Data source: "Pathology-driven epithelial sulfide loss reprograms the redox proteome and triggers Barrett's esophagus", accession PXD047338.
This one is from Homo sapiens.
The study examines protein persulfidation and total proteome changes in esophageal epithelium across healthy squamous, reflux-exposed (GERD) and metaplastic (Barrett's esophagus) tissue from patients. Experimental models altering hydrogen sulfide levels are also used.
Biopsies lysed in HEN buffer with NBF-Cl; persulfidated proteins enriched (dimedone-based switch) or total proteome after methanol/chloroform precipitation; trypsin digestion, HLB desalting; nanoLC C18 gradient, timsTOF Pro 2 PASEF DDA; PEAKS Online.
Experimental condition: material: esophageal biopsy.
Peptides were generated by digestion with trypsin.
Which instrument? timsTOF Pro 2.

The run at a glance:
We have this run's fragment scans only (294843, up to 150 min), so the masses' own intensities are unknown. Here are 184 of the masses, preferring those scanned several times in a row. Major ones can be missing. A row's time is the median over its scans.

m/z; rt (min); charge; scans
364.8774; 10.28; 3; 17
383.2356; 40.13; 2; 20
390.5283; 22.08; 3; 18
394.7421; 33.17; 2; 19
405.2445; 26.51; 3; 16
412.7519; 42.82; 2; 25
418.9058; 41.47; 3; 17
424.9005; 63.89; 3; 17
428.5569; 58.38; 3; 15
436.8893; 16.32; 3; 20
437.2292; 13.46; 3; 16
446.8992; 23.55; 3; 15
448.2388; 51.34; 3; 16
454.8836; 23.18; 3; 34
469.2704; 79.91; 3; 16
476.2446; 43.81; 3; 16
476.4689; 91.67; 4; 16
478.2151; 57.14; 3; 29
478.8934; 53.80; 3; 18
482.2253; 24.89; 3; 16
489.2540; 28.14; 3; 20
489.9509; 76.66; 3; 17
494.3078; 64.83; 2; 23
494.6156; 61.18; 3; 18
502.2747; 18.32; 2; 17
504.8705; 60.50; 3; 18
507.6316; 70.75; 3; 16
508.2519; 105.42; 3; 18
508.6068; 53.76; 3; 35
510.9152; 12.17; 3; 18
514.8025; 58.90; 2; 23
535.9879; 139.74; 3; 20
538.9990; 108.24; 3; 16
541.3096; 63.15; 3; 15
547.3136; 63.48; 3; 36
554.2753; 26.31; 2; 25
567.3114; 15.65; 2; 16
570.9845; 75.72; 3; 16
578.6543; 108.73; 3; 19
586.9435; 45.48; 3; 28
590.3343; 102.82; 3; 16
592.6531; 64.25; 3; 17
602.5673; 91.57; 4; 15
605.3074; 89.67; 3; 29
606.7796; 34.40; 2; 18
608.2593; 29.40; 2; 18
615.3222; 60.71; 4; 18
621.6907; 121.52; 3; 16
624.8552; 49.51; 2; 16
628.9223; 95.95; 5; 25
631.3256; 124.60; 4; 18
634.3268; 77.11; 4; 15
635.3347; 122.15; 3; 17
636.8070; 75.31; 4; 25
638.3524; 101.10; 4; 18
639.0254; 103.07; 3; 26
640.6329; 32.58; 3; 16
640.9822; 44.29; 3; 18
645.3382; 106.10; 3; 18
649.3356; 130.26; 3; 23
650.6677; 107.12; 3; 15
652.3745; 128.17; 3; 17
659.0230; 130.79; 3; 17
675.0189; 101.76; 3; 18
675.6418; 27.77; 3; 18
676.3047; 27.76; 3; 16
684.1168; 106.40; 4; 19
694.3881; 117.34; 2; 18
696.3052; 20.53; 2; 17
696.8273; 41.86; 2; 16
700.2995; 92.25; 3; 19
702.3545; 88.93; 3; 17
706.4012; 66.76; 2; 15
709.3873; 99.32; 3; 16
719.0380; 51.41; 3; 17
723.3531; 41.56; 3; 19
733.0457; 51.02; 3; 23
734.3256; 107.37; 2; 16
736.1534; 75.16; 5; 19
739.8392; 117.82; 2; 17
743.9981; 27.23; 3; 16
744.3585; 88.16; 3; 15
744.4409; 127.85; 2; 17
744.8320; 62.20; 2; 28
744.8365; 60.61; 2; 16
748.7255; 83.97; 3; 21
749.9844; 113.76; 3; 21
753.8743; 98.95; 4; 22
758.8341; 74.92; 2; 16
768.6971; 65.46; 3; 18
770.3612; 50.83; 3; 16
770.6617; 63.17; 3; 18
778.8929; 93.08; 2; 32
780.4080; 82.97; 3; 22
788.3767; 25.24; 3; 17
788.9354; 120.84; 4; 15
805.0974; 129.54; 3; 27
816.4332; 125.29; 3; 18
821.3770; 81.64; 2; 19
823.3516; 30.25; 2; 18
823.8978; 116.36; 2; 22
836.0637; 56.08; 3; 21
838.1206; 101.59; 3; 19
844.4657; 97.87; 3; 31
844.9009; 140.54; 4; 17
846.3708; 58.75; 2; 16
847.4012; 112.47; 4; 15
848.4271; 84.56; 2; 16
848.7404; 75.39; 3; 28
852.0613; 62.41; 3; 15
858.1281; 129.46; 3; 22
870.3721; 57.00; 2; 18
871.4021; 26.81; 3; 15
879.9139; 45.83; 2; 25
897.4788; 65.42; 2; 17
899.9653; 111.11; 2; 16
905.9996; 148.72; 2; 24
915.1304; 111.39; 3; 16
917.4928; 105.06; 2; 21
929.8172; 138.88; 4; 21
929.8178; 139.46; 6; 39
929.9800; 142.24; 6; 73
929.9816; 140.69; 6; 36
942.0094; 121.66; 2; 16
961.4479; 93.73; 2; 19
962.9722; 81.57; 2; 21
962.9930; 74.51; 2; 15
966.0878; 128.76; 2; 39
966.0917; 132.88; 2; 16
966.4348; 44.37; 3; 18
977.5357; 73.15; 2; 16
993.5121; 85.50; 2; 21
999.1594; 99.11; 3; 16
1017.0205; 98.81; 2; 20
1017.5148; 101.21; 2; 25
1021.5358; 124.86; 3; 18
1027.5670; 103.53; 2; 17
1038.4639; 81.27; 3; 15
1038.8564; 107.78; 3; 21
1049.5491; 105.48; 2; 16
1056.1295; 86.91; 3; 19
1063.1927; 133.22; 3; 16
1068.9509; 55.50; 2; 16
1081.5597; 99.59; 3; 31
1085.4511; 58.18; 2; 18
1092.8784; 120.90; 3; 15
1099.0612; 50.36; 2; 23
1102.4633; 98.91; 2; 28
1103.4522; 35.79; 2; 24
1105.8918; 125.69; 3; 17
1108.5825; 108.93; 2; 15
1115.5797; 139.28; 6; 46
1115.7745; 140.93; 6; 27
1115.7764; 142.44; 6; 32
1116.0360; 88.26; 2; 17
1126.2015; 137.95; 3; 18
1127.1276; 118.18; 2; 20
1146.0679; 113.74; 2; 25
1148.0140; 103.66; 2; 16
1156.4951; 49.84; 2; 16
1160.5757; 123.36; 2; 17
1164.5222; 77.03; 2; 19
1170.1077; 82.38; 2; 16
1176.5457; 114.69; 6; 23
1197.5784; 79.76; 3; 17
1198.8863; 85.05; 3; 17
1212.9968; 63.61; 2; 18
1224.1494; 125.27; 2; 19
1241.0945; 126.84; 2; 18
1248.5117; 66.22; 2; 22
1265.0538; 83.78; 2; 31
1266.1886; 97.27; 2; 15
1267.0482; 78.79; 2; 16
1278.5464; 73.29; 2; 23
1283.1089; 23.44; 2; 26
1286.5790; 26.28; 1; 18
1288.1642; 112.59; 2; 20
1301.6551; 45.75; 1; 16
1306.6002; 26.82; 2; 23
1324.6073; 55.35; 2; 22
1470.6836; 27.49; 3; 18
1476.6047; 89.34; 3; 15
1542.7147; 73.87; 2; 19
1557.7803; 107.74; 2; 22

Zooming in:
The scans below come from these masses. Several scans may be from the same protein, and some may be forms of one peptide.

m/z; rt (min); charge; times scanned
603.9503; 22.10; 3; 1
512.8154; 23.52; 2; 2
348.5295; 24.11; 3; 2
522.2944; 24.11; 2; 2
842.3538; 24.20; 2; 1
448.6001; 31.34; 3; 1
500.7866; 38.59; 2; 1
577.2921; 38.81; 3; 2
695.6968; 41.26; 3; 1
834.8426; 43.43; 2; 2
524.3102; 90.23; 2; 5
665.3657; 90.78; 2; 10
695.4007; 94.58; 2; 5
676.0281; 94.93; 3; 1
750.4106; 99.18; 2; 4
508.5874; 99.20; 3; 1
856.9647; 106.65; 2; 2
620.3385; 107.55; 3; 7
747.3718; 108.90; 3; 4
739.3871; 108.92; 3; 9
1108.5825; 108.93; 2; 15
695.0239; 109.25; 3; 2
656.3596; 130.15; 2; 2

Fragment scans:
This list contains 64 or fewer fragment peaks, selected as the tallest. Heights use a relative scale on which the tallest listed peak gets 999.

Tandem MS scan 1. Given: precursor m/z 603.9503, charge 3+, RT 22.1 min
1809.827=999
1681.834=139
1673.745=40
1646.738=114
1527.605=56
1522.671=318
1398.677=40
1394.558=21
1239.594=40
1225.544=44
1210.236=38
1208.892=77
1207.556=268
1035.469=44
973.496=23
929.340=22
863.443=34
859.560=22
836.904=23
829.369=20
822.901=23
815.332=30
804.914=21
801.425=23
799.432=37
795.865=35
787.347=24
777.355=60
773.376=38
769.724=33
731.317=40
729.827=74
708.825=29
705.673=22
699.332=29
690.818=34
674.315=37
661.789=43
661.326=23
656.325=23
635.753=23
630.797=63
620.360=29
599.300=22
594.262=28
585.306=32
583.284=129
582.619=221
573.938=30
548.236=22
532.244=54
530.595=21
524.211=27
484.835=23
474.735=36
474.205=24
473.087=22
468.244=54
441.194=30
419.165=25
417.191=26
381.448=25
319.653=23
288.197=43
Identified fragments:
y7 863.44
y9 +GD 1035.47
y11²⁺ +PQ 630.80
y12²⁺ +H 699.33
y14²⁺ +M[Oxidation]K 836.90
b8²⁺ 474.21
b10 +M[Oxidation]I 1207.56
b13 +AED 1522.67
y5-H2O 585.31
y12-NH3²⁺ 690.82
b4-H2O 532.24
Proposed sequence: HM[Oxidation]KHPQGDM[Oxidation]IAEDIR
Estimated probability: 0.99
Competing matches: none

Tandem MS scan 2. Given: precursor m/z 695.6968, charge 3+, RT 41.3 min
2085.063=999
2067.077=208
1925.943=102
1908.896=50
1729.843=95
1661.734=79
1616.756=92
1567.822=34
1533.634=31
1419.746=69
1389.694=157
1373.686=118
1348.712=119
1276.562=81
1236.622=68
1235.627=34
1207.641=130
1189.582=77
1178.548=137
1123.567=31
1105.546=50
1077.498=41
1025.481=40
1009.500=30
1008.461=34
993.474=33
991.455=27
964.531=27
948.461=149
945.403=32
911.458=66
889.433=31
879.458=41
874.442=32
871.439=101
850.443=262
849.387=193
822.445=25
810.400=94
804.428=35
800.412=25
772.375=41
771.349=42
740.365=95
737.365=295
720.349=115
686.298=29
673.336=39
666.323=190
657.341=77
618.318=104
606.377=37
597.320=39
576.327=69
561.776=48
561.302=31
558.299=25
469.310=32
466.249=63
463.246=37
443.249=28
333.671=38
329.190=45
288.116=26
Identified fragments:
y3 +PGR 329.19
y4 +H 466.25
y6 +AE 666.32
y6²⁺ 333.67
y7 +A 737.37
y8 +L 850.44
y14²⁺ 740.37
y15 +H 1616.76
y16 +L 1729.84
b4 469.31
b5 +H 606.38
b7 +SE 822.45
b8 +G 879.46
b10²⁺ +DQ 561.78
b11 +L 1235.63
b11²⁺ 618.32
b12 +L 1348.71
b13 +A 1419.75
y7-NH3 720.35
y11-NH3 1189.58
b7-H2O 804.43
a11 1207.64
precursor 2085.06
Proposed sequence: INKLHSEGDQLLAAEHPGR
Estimated probability: 0.99
Competing matches: none

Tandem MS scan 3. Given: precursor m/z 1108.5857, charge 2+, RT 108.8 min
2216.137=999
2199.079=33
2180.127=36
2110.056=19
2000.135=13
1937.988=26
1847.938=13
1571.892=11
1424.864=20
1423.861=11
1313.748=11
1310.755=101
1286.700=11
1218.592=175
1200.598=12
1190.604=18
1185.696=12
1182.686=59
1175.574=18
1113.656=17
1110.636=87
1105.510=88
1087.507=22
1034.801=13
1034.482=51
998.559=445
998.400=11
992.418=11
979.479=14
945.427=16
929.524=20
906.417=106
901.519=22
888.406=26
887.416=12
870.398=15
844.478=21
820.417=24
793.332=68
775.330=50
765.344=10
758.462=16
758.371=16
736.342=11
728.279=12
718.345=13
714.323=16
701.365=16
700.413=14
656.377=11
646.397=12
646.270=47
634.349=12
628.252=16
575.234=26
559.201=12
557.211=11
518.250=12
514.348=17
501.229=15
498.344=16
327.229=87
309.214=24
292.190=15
Identified fragments:
y4 498.34
y8 844.48
y9 +G 901.52
y10 +P 998.56
y12 +AL 1182.69
y13 +Q 1310.76
b6 575.23
b7 +A 646.27
b8 +F 793.33
b9 +I 906.42
b10 +Q 1034.48
b11 +A 1105.51
b12 +L 1218.59
b6-H2O 557.21
b7-H2O 628.25
b8-H2O 775.33
b9-H2O 888.41
b11-H2O 1087.51
b12-H2O 1200.60
a8 765.34
a12 1190.60
int PGSGTT 501.23
Proposed sequence: STAEGEAFIQALPGSGTTPLLR
Estimated probability: 0.90
Competing matches: none

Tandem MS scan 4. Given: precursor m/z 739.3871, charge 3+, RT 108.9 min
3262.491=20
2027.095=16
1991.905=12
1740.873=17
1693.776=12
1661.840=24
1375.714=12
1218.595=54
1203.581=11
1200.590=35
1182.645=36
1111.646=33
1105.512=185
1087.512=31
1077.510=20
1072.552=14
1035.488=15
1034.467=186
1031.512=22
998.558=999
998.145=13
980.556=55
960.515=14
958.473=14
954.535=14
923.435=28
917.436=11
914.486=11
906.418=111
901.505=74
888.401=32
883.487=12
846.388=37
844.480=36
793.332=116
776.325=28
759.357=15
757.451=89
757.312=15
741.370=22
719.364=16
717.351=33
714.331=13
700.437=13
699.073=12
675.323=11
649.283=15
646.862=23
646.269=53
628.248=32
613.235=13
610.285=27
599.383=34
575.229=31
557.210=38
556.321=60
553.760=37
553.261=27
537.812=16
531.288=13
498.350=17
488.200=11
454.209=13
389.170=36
Same neutral mass as scan 3, in a different charge state and at about the same time. The peaks in common include that scan's b8, b9, b10, b11, b12, y8, y9 and y10.
Identified fragments:
y5 599.38
y6 +T 700.44
y7 +G 757.45
y8 +S 844.48
y9 +G 901.51
y10 +P 998.56
y11 +L 1111.65
y11²⁺ 556.32
y18²⁺ 914.49
b4 389.17
b6 +GE 575.23
b7 +A 646.27
b8 +F 793.33
b9 +I 906.42
b10 +Q 1034.47
b11 +A 1105.51
b12 +L 1218.60
y9-H2O 883.49
y10-H2O 980.56
y13-H2O²⁺ 646.86
b6-H2O 557.21
b7-H2O 628.25
b9-H2O 888.40
b11-H2O 1087.51
b12-H2O 1200.59
a11 1077.51
Proposed sequence: STAEGEAFIQALPGSGTTPLLR
Estimated probability: 0.99
Competing matches: none

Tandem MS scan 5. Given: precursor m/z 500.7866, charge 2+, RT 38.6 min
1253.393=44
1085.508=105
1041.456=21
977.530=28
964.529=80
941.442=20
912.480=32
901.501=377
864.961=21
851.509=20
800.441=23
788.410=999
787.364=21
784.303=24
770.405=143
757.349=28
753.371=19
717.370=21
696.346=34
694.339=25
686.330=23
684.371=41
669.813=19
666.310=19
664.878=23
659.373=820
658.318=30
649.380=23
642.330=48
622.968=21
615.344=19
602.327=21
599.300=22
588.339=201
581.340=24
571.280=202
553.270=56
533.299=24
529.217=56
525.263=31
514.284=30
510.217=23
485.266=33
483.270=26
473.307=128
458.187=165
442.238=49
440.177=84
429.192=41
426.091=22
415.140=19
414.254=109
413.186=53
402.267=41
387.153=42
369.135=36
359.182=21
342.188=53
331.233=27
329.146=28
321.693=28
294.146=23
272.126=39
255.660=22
Identified fragments:
y3 +IAK 331.23
y4 +A 402.27
y5 +A 473.31
y6 +D 588.34
y7 +A 659.37
y8 +E 788.41
y9 +L 901.50
b6 599.30
y8-H2O 770.41
int ADAA 329.15
int EADA 387.15
Proposed sequence: VLEADAAIAK
Estimated probability: 0.99
Competing matches: none

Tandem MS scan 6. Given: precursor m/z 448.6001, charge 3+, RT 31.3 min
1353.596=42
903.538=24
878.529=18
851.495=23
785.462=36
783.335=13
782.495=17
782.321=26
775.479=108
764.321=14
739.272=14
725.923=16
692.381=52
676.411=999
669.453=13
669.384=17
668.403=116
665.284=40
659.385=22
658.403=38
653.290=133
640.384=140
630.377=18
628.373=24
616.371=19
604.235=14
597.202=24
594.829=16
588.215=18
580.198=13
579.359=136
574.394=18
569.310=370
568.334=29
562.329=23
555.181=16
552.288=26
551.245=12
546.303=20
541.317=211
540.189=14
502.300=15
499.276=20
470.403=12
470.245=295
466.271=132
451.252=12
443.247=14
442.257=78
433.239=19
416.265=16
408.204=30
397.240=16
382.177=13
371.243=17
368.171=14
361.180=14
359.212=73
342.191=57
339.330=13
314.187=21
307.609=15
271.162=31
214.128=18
Identified fragments:
y3 +KYR 466.27
y4 +L 579.36
y5 +P 676.41
y6 +V 775.48
b2 +RG 214.13
b3 +Q 342.19
b4 +Q 470.25
b5 +V 569.31
b8 +VPL 878.53
y4-NH3 562.33
y5-NH3 659.39
b5-NH3 552.29
a5 541.32
int PLKY 502.30
Proposed sequence: RGQQVVPLKYR
Estimated probability: 0.99
Competing matches: none

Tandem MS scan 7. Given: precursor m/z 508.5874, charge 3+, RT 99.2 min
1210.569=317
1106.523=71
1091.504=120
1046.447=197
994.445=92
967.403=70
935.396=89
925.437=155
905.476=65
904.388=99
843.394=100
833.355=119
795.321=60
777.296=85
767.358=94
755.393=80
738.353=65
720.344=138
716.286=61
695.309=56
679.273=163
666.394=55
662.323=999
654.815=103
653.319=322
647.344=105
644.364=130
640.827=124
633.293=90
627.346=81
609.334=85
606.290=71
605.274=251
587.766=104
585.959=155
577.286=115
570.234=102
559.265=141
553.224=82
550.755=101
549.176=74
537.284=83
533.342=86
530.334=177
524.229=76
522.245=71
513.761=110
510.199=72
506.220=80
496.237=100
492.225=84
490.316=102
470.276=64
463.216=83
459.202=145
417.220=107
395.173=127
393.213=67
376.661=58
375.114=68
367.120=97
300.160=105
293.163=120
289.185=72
Identified fragments:
y3 +AAK 289.19
y5 +LQ 530.33
y6 +N 644.36
y8 +E[Cation:Al]Q 925.44
y8²⁺ 463.22
y10²⁺ +EV 577.29
y11 +G 1210.57
y12²⁺ +L 662.32
b9 994.45
y6-NH3 627.35
y7-NH3 755.39
y12-H2O²⁺ 653.32
Proposed sequence: SLLGEVEQNLQAAK plus an aluminium ion in place of three protons (+23.958 Da), site not determined
Estimated probability: 0.90
Competing matches: none

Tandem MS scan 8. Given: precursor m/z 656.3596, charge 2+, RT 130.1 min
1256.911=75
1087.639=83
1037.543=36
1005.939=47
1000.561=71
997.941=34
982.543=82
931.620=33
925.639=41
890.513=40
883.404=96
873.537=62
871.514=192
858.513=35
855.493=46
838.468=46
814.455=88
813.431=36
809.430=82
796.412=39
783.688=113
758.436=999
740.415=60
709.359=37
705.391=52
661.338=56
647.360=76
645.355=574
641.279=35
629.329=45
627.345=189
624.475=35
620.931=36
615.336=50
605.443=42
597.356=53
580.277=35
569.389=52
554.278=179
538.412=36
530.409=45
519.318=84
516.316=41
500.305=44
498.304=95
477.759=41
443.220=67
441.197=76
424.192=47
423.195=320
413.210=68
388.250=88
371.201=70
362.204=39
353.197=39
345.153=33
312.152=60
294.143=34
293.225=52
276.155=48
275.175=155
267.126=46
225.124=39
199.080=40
Identified fragments:
y2 +QK 275.18
y3 +L 388.25
y4 +Q 516.32
y5 +E 645.36
y6 +I 758.44
y7 +L 871.51
y8 +E 1000.56
b2 +[Glu->pyro-Glu]-EL 225.12
b3 +S 312.15
b4 +E 441.20
b5 +L 554.28
b7 +IE 796.41
b9 +QL 1037.54
y4-H2O 498.30
y5-H2O 627.35
y6-H2O 740.42
y6-NH3²⁺ 371.20
y8-H2O 982.54
b3-H2O 294.14
b4-H2O 423.20
precursor-H2O²⁺ 647.36
Proposed sequence: [Glu->pyro-Glu]-ELSELIEQLQK
Estimated probability: 0.75
Competing matches: none

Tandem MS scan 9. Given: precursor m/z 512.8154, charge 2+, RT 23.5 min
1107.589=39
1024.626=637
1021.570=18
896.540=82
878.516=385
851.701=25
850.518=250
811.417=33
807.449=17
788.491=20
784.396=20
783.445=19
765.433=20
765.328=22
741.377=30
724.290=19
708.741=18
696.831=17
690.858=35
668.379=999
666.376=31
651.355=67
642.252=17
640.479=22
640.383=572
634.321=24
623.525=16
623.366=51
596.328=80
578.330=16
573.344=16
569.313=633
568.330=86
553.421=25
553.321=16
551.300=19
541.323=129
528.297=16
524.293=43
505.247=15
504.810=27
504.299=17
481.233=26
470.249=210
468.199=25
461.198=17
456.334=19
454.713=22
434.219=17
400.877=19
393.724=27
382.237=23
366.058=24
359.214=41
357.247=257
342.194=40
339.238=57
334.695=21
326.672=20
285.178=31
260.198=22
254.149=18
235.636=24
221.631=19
Compared with scan 6, this peptide measures about 319.16 Da lighter. Shared peaks include that scan's b3, b4, b5 and b8. Shifted by that mass: that scan's y4 to 260.20 (y2 here), y5 to 357.25 (y3 here).
Identified fragments:
y2 +LK 260.20
y3 +P 357.25
b3 +RGQ 342.19
b4 +Q 470.25
b5 +V 569.31
b6 +V 668.38
b6²⁺ 334.70
b7 +P 765.43
b8 +L 878.52
y3-H2O 339.24
b5-H2O 551.30
b6-NH3 651.36
a6 640.38
a8 850.52
precursor-NH3²⁺ 504.30
precursor 1024.63
Proposed sequence: RGQQVVPLK
Estimated probability: 0.99
Competing matches: none

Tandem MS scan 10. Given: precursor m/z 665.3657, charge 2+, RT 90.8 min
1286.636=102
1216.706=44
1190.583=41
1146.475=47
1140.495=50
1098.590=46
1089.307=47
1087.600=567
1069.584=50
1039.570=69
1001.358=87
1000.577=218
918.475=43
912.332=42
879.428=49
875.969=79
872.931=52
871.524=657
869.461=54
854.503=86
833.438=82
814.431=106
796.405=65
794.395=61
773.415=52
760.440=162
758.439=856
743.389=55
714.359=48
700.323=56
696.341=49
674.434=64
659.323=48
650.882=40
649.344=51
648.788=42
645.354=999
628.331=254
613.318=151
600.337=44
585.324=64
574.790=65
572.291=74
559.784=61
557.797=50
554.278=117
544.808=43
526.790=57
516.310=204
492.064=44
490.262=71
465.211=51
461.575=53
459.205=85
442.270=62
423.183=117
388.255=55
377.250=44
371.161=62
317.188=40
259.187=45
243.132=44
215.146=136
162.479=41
Identified fragments:
y3 +LQK 388.26
y4 +Q 516.31
y5 +E 645.35
y6 +I 758.44
y7 +L 871.52
y8 +E 1000.58
y9 +S 1087.60
b2 +EL 243.13
b4 +SE 459.21
b5 +L 572.29
b7 +IE 814.43
y5-NH3 628.33
y7-NH3 854.50
y9-H2O 1069.58
b5-H2O 554.28
b7-H2O 796.41
Proposed sequence: ELSELIEQLQK
Estimated probability: 0.99
Competing matches: none

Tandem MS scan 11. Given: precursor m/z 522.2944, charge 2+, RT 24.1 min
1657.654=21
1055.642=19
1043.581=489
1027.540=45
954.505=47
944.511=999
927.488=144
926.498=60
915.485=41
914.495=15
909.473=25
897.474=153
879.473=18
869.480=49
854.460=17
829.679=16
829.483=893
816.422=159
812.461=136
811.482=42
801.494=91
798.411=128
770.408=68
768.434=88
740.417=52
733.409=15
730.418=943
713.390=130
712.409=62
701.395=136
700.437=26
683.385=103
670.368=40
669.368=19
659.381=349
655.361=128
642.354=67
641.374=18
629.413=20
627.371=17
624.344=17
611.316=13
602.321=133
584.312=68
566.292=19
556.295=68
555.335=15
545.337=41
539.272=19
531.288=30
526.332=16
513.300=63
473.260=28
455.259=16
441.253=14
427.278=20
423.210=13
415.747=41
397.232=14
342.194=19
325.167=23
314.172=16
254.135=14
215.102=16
Identified fragments:
y4 545.34
y5 +N 659.38
y6 +A 730.42
y7 +V 829.48
y8 +D 944.51
b2 +VD 215.10
b3 +V 314.17
b7 768.43
b8 +E 897.47
y5-H2O 641.37
y5-NH3 642.35
y6-H2O 712.41
y6-NH3 713.39
y7-H2O 811.48
y7-NH3 812.46
y8-H2O 926.50
y8-NH3 927.49
b8-H2O 879.47
a8 869.48
precursor 1043.58
int VANR 441.25
Proposed sequence: VDVANRLEK
Estimated probability: 0.99
Competing matches: none

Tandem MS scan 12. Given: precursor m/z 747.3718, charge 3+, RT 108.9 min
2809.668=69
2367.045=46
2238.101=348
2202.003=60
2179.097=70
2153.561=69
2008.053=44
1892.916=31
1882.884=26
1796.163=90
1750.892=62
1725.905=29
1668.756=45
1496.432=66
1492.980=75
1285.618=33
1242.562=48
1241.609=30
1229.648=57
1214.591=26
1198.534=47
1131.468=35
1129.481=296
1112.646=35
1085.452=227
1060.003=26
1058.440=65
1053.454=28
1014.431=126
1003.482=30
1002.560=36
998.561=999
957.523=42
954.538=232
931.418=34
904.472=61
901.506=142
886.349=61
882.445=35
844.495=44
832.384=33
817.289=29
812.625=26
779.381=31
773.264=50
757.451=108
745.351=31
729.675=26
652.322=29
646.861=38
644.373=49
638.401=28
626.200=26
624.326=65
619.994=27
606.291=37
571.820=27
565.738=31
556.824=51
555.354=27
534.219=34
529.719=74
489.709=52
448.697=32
Identified fragments:
y7 757.45
y8 +S 844.50
y9 +G 901.51
y10 +P 998.56
b8 817.29
b10 +IQ 1058.44
b11 +A 1129.48
b12 +L 1242.56
y13-H2O²⁺ 646.86
Proposed sequence: STAEGEAFIQALPGSGTTPLLR plus an aluminium ion in place of three protons (+23.958 Da), site not determined
Estimated probability: 0.40
Competing matches: none

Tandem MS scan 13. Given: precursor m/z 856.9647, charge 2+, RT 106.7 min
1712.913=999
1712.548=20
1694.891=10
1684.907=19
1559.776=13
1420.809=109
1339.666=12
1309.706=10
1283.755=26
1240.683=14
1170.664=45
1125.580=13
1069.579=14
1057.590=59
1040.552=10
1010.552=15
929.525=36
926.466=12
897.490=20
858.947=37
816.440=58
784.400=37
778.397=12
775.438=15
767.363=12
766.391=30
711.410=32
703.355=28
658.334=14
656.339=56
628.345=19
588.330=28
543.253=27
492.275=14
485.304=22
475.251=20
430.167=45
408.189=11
Identified fragments:
y4 475.25
y5 +L 588.33
y6 +D 703.36
y7 +L 816.44
y8 +L 929.53
y9 +Q 1057.59
y10 +L 1170.66
y11 +L 1283.76
y12 +H 1420.81
y13²⁺ +E 775.44
b3 +YEH 430.17
b4 +L 543.25
b5 +L 656.34
b6 +Q 784.40
b7 +L 897.49
b8 +L 1010.55
b9 +D 1125.58
b11 +LA 1309.71
y9-NH3 1040.55
b6-H2O 766.39
b6-NH3 767.36
a5 628.35
precursor 1712.91
Proposed sequence: YEHLLQLLDLAQEK
Estimated probability: 0.99
Competing matches: none

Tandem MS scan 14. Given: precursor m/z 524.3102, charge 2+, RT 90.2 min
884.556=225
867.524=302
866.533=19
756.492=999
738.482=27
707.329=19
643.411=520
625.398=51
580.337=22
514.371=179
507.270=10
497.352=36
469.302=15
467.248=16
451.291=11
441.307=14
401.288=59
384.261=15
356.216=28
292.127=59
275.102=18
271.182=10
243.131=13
Identified fragments:
y3 +LLR 401.29
y4 +L 514.37
y5 +E 643.41
y6 +I 756.49
y7 +Q 884.56
b2 +YQ 292.13
y3-NH3 384.26
y4-NH3 497.35
y5-H2O 625.40
y6-H2O 738.48
y7-H2O 866.53
y7-NH3 867.52
b2-NH3 275.10
int IE 243.13
int IEL 356.22
int IELL 469.30
Proposed sequence: YQIELLLR
Estimated probability: 0.99
Competing matches: none

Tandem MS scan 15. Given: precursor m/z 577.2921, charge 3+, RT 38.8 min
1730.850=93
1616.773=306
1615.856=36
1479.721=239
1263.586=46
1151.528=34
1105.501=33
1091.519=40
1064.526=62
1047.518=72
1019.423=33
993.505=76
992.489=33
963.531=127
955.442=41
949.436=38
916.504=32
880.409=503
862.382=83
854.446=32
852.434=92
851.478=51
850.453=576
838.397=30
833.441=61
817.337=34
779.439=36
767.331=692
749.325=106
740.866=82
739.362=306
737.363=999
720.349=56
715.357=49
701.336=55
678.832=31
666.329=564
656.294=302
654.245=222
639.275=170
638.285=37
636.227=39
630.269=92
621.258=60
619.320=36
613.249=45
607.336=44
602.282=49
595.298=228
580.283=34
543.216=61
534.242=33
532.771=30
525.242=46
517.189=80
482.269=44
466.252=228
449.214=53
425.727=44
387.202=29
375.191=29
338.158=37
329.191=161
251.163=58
Relative to scan 2, this peptide measures about 355.21 Da lighter. The peaks in common include that scan's y3, y4, y6, y7, y8 and y15. Moved by the same mass: that scan's b11 to 880.41 (b8 here), b12 to 993.51 (b9 here), b13 to 1064.53 (b10 here).
Identified fragments:
y3 +PGR 329.19
y4 +H 466.25
y5 +E 595.30
y6 +A 666.33
y7 +A 737.36
y8 +L 850.45
y8²⁺ 425.73
y9 +L 963.53
y9²⁺ 482.27
y14 1479.72
y15 +H 1616.77
b6 639.28
b7 +Q 767.33
b8 +L 880.41
b9 +L 993.51
b10 +A 1064.53
b10²⁺ 532.77
b13²⁺ +AEH 701.34
y7-NH3 720.35
y8-NH3 833.44
b4-H2O 449.21
b6-H2O 621.26
b7-H2O 749.33
b10-NH3 1047.52
b14-H2O²⁺ 740.87
Proposed sequence: LHSEGDQLLAAEHPGR
Estimated probability: 0.99
Competing matches: none

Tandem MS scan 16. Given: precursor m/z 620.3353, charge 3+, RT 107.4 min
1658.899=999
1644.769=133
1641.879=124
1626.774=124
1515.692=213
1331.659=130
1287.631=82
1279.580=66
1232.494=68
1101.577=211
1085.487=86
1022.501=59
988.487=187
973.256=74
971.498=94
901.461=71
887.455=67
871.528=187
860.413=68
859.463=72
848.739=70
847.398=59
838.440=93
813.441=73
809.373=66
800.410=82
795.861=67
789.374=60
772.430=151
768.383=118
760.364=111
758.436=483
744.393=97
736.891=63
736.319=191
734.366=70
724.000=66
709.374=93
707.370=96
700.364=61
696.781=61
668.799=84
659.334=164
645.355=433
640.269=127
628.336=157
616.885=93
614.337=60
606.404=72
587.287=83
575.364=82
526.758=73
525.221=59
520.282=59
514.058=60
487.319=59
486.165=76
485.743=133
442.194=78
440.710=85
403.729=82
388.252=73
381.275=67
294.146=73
Against scan 10, this peptide measures about 529.27 Da heavier. Shared peaks include that scan's y3, y5, y6 and y7. Shifted by that mass: that scan's b4 to 988.49 (b9 here), b5 to 1101.58 (b10 here).
Identified fragments:
y3 +LQK 388.25
y5 +EQ 645.36
y6 +I 758.44
y7 +L 871.53
y14 1658.90
b6 659.33
b7 +L 772.43
b8 +S 859.46
b9 +E 988.49
b10 +L 1101.58
y5-NH3 628.34
y14-NH3 1641.88
b9-H2O²⁺ 485.74
precursor-H2O³⁺ 614.34
Proposed sequence: SISNKELSELIEQLQK
Estimated probability: 0.99
Competing matches: none

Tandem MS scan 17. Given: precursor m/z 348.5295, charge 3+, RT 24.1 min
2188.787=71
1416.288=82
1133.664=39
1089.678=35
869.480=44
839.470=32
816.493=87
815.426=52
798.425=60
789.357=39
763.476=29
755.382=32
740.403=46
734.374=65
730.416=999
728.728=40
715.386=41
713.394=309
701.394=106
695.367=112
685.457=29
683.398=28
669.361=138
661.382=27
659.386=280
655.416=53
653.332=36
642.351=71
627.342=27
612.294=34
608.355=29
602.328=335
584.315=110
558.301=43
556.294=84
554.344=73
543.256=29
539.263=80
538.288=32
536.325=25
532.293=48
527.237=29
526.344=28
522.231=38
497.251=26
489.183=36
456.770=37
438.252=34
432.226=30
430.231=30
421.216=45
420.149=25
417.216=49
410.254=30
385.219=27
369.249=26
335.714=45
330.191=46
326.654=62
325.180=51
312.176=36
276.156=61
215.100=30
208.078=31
The same neutral mass as scan 11, in a different charge state and at about the same time. The peaks in common include that scan's b2, y5 and y6.
Identified fragments:
y2 +EK 276.16
y5 +NRL 659.39
y5²⁺ 330.19
y6 +A 730.42
b2 +VD 215.10
y5-NH3 642.35
y6-NH3 713.39
Proposed sequence: VDVANRLEK
Estimated probability: 0.90
Competing matches: none

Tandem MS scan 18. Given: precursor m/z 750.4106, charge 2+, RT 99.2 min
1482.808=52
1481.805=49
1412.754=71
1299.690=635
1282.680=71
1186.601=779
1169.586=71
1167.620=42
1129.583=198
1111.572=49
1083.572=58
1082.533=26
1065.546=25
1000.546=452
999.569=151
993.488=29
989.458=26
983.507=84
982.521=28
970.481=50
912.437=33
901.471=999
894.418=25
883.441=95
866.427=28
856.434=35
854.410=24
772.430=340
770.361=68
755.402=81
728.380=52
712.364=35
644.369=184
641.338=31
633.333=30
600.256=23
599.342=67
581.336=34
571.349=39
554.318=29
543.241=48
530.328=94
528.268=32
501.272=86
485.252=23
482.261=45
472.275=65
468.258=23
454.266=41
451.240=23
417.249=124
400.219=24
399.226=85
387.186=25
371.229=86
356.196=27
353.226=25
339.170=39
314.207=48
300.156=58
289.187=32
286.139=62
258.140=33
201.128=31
Against scan 7, the neutral mass is about 23.93 Da lighter. Recurring here: scan 7's y3, y5 and y6. Moved by the same mass, divided by the ion's charge: that scan's y8²⁺ to 451.24.
Identified fragments:
y3 +AAK 289.19
y4 +Q 417.25
y5 +L 530.33
y6 +N 644.37
y7 +Q 772.43
y8 +E 901.47
y8²⁺ 451.24
y9 +V 1000.55
y10 +E 1129.58
y11 +G 1186.60
y12 +L 1299.69
b3 +SLL 314.21
b4 +G 371.23
b6 +EV 599.34
b7 +E 728.38
b8 +Q 856.43
b9 +N 970.48
b10 +L 1083.57
y4-NH3 400.22
y7-NH3 755.40
y9-H2O 982.52
y9-NH3 983.51
y10-H2O 1111.57
y11-NH3 1169.59
y12-H2O²⁺ 641.34
b5-H2O 482.26
b6-H2O 581.34
b10-H2O 1065.55
int GEV 286.14
int LGE 300.16
int LGEV 399.23
Proposed sequence: SLLGEVEQNLQAAK
Estimated probability: 0.99
Competing matches: none

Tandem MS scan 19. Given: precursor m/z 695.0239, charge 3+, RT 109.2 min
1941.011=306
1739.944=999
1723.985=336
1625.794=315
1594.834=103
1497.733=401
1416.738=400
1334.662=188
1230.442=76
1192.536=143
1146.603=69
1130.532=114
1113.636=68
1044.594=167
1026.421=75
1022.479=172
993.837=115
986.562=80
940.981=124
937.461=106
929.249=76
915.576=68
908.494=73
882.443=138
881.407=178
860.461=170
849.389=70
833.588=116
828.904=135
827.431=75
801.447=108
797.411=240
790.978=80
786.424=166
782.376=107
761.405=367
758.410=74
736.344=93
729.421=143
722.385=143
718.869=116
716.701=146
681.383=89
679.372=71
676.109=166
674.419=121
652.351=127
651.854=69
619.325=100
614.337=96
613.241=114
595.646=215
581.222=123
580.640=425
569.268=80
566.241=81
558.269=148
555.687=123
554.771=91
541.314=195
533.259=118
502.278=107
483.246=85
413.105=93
Identified fragments:
y6 761.41
y7 +V 860.46
y9 +AL 1044.59
y15 1739.94
b7 782.38
Proposed sequence: EVDPQVNWAALVEEKLDK
Estimated probability: 0.90
Competing matches: none

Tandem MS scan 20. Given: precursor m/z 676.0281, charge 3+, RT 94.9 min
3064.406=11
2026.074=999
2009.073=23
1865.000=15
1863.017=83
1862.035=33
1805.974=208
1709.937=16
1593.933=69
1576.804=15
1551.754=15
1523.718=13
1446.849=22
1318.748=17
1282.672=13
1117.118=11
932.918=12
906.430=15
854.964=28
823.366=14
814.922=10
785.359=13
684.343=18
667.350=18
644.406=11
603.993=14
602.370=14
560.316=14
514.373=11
Identified fragments:
y4 514.37
y9²⁺ 602.37
y10 +D 1318.75
y11 +K 1446.85
y12 +F 1593.93
y13²⁺ +D 854.96
y14 +P 1805.97
y15 +G 1863.02
b7 823.37
precursor 2026.07
Proposed sequence: YGPDFKDRYQIELLLR
Estimated probability: 0.99
Competing matches: none

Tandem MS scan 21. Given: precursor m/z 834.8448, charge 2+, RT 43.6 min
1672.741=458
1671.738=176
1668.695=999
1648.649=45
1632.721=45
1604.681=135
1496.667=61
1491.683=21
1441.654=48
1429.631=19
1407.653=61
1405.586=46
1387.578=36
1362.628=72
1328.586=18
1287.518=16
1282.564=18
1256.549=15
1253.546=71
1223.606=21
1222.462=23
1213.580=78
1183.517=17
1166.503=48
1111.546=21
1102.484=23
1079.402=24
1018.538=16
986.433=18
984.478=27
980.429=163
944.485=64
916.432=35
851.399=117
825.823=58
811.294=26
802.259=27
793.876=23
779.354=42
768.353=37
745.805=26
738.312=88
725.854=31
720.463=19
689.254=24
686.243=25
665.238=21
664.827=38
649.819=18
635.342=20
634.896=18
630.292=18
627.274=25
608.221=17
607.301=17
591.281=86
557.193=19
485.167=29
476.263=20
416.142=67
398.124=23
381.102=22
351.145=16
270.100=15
Identified fragments:
y6 591.28
y7 +M[Oxidation] 738.31
y8 +L 851.40
y9 +E 980.43
y10 +W 1166.50
y11 +S 1253.55
y11²⁺ 627.27
b4 416.14
b6 +SW 689.25
b4-H2O 398.12
b5-H2O 485.17
b12-CH4SO 1287.52
precursor-H2O²⁺ 825.82
Proposed sequence: NN[Deamidated]GESWELM[Oxidation]DSAGNK
Estimated probability: 0.75
Competing matches: N[Deamidated]NGESWELM[Oxidation]DSAGNK, 0.10

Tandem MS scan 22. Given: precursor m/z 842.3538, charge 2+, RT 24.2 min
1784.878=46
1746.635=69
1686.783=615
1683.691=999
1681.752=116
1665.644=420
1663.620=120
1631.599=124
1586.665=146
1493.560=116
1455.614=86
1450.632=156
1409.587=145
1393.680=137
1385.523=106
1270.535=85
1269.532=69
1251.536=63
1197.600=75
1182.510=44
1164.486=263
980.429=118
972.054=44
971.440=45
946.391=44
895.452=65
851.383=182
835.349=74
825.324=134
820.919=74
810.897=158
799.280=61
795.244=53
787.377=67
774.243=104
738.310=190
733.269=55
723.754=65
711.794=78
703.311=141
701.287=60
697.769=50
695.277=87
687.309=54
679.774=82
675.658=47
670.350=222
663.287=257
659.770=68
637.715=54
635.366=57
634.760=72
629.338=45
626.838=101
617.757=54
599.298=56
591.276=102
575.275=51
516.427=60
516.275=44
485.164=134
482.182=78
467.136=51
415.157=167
Identified fragments:
y6 591.28
y7 +M[Oxidation] 738.31
y8 +L 851.38
y9 +E 980.43
y10 +W[Oxidation] 1182.51
y11 +S 1269.53
y13 +GE 1455.61
b4 415.16
b8 946.39
y10-H2O 1164.49
y11-H2O 1251.54
b5-NH3 485.16
precursor 1683.69
y11+i 1270.54
Proposed sequence: NNGESW[Oxidation]ELM[Oxidation]DSAGNK
Estimated probability: 0.90
Competing matches: none

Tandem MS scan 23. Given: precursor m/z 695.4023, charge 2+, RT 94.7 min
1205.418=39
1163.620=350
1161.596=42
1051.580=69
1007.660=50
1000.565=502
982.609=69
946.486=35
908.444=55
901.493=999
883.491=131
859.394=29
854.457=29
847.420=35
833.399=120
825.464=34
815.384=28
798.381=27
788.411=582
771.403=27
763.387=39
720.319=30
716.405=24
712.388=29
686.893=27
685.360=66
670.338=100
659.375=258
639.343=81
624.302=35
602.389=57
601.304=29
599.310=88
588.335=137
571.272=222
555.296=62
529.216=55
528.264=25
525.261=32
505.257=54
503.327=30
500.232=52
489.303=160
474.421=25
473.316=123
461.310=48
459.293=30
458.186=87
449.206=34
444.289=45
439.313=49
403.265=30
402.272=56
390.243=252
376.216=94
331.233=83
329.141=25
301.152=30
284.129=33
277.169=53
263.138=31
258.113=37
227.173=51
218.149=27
Compared with scan 5, this peptide measures about 389.23 Da heavier. The peaks in common include that scan's y3, y4, y5, y6, y7, y8 and y9.
Identified fragments:
y2 +AK 218.15
y3 +I 331.23
y4 +A 402.27
y5 +A 473.32
y6 +D 588.34
y7 +A 659.38
y8 +E 788.41
y9 +L 901.49
y10 +V 1000.57
y11 +Y 1163.62
b2 +LL 227.17
b3 +Y 390.24
b4 +V 489.30
b5 +L 602.39
y8-NH3 771.40
y9-H2O 883.49
a4 461.31
precursor-NH3²⁺ 686.89
int YV 263.14
Proposed sequence: LLYVLEADAAIAK
Estimated probability: 0.99
Competing matches: none

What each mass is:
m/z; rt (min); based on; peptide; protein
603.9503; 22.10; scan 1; HM[Oxidation]KHPQGDM[Oxidation]IAEDIR; PPL
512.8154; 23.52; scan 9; RGQQVVPLK; PPL
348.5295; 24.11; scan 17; VDVANRLEK; PPL
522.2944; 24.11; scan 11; VDVANRLEK; PPL
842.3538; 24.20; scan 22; NNGESW[Oxidation]ELM[Oxidation]DSAGNK; PPL
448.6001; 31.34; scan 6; RGQQVVPLKYR; PPL
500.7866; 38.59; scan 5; VLEADAAIAK; PPL
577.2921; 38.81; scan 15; LHSEGDQLLAAEHPGR; PPL
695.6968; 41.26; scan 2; INKLHSEGDQLLAAEHPGR; PPL
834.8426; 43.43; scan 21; NN[Deamidated]GESWELM[Oxidation]DSAGNK (site uncertain); PPL
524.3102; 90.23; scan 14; YQIELLLR; PPL
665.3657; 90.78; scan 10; ELSELIEQLQK; PPL
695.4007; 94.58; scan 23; LLYVLEADAAIAK; PPL
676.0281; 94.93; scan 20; YGPDFKDRYQIELLLR; PPL
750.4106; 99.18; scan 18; SLLGEVEQNLQAAK; PPL
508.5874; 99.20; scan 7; SLLGEVEQNLQAAK + an aluminium ion in place of three protons (+23.958 Da) (site open); PPL
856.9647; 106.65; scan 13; YEHLLQLLDLAQEK; PPL
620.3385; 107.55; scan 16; SISNKELSELIEQLQK; PPL
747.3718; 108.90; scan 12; STAEGEAFIQALPGSGTTPLLR + an aluminium ion in place of three protons (+23.958 Da) (site open) (only a guess); PPL, if the peptide is right
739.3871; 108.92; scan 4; STAEGEAFIQALPGSGTTPLLR; PPL
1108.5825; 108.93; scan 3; STAEGEAFIQALPGSGTTPLLR; PPL
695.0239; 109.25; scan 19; EVDPQVNWAALVEEKLDK; PPL
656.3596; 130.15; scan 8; [Glu->pyro-Glu]-ELSELIEQLQK (uncertain); PPL, if the peptide is right

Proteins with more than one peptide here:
- Scans 1, 2, 3, 4, 5, 6, 7, 9, 10, 11, 13, 14, 15, 16, 17, 18, 19, 20, 21, 22 and 23: 17 peptides of Periplakin (PPL, O60437). These scans cover residues 21-36, 81-108, 131-148, 270-288, 347-362, 384-394, 428-442, 566-587, 597-619 and 667-680 of its 1756 residues. Scans 8 and 12 may belong here too.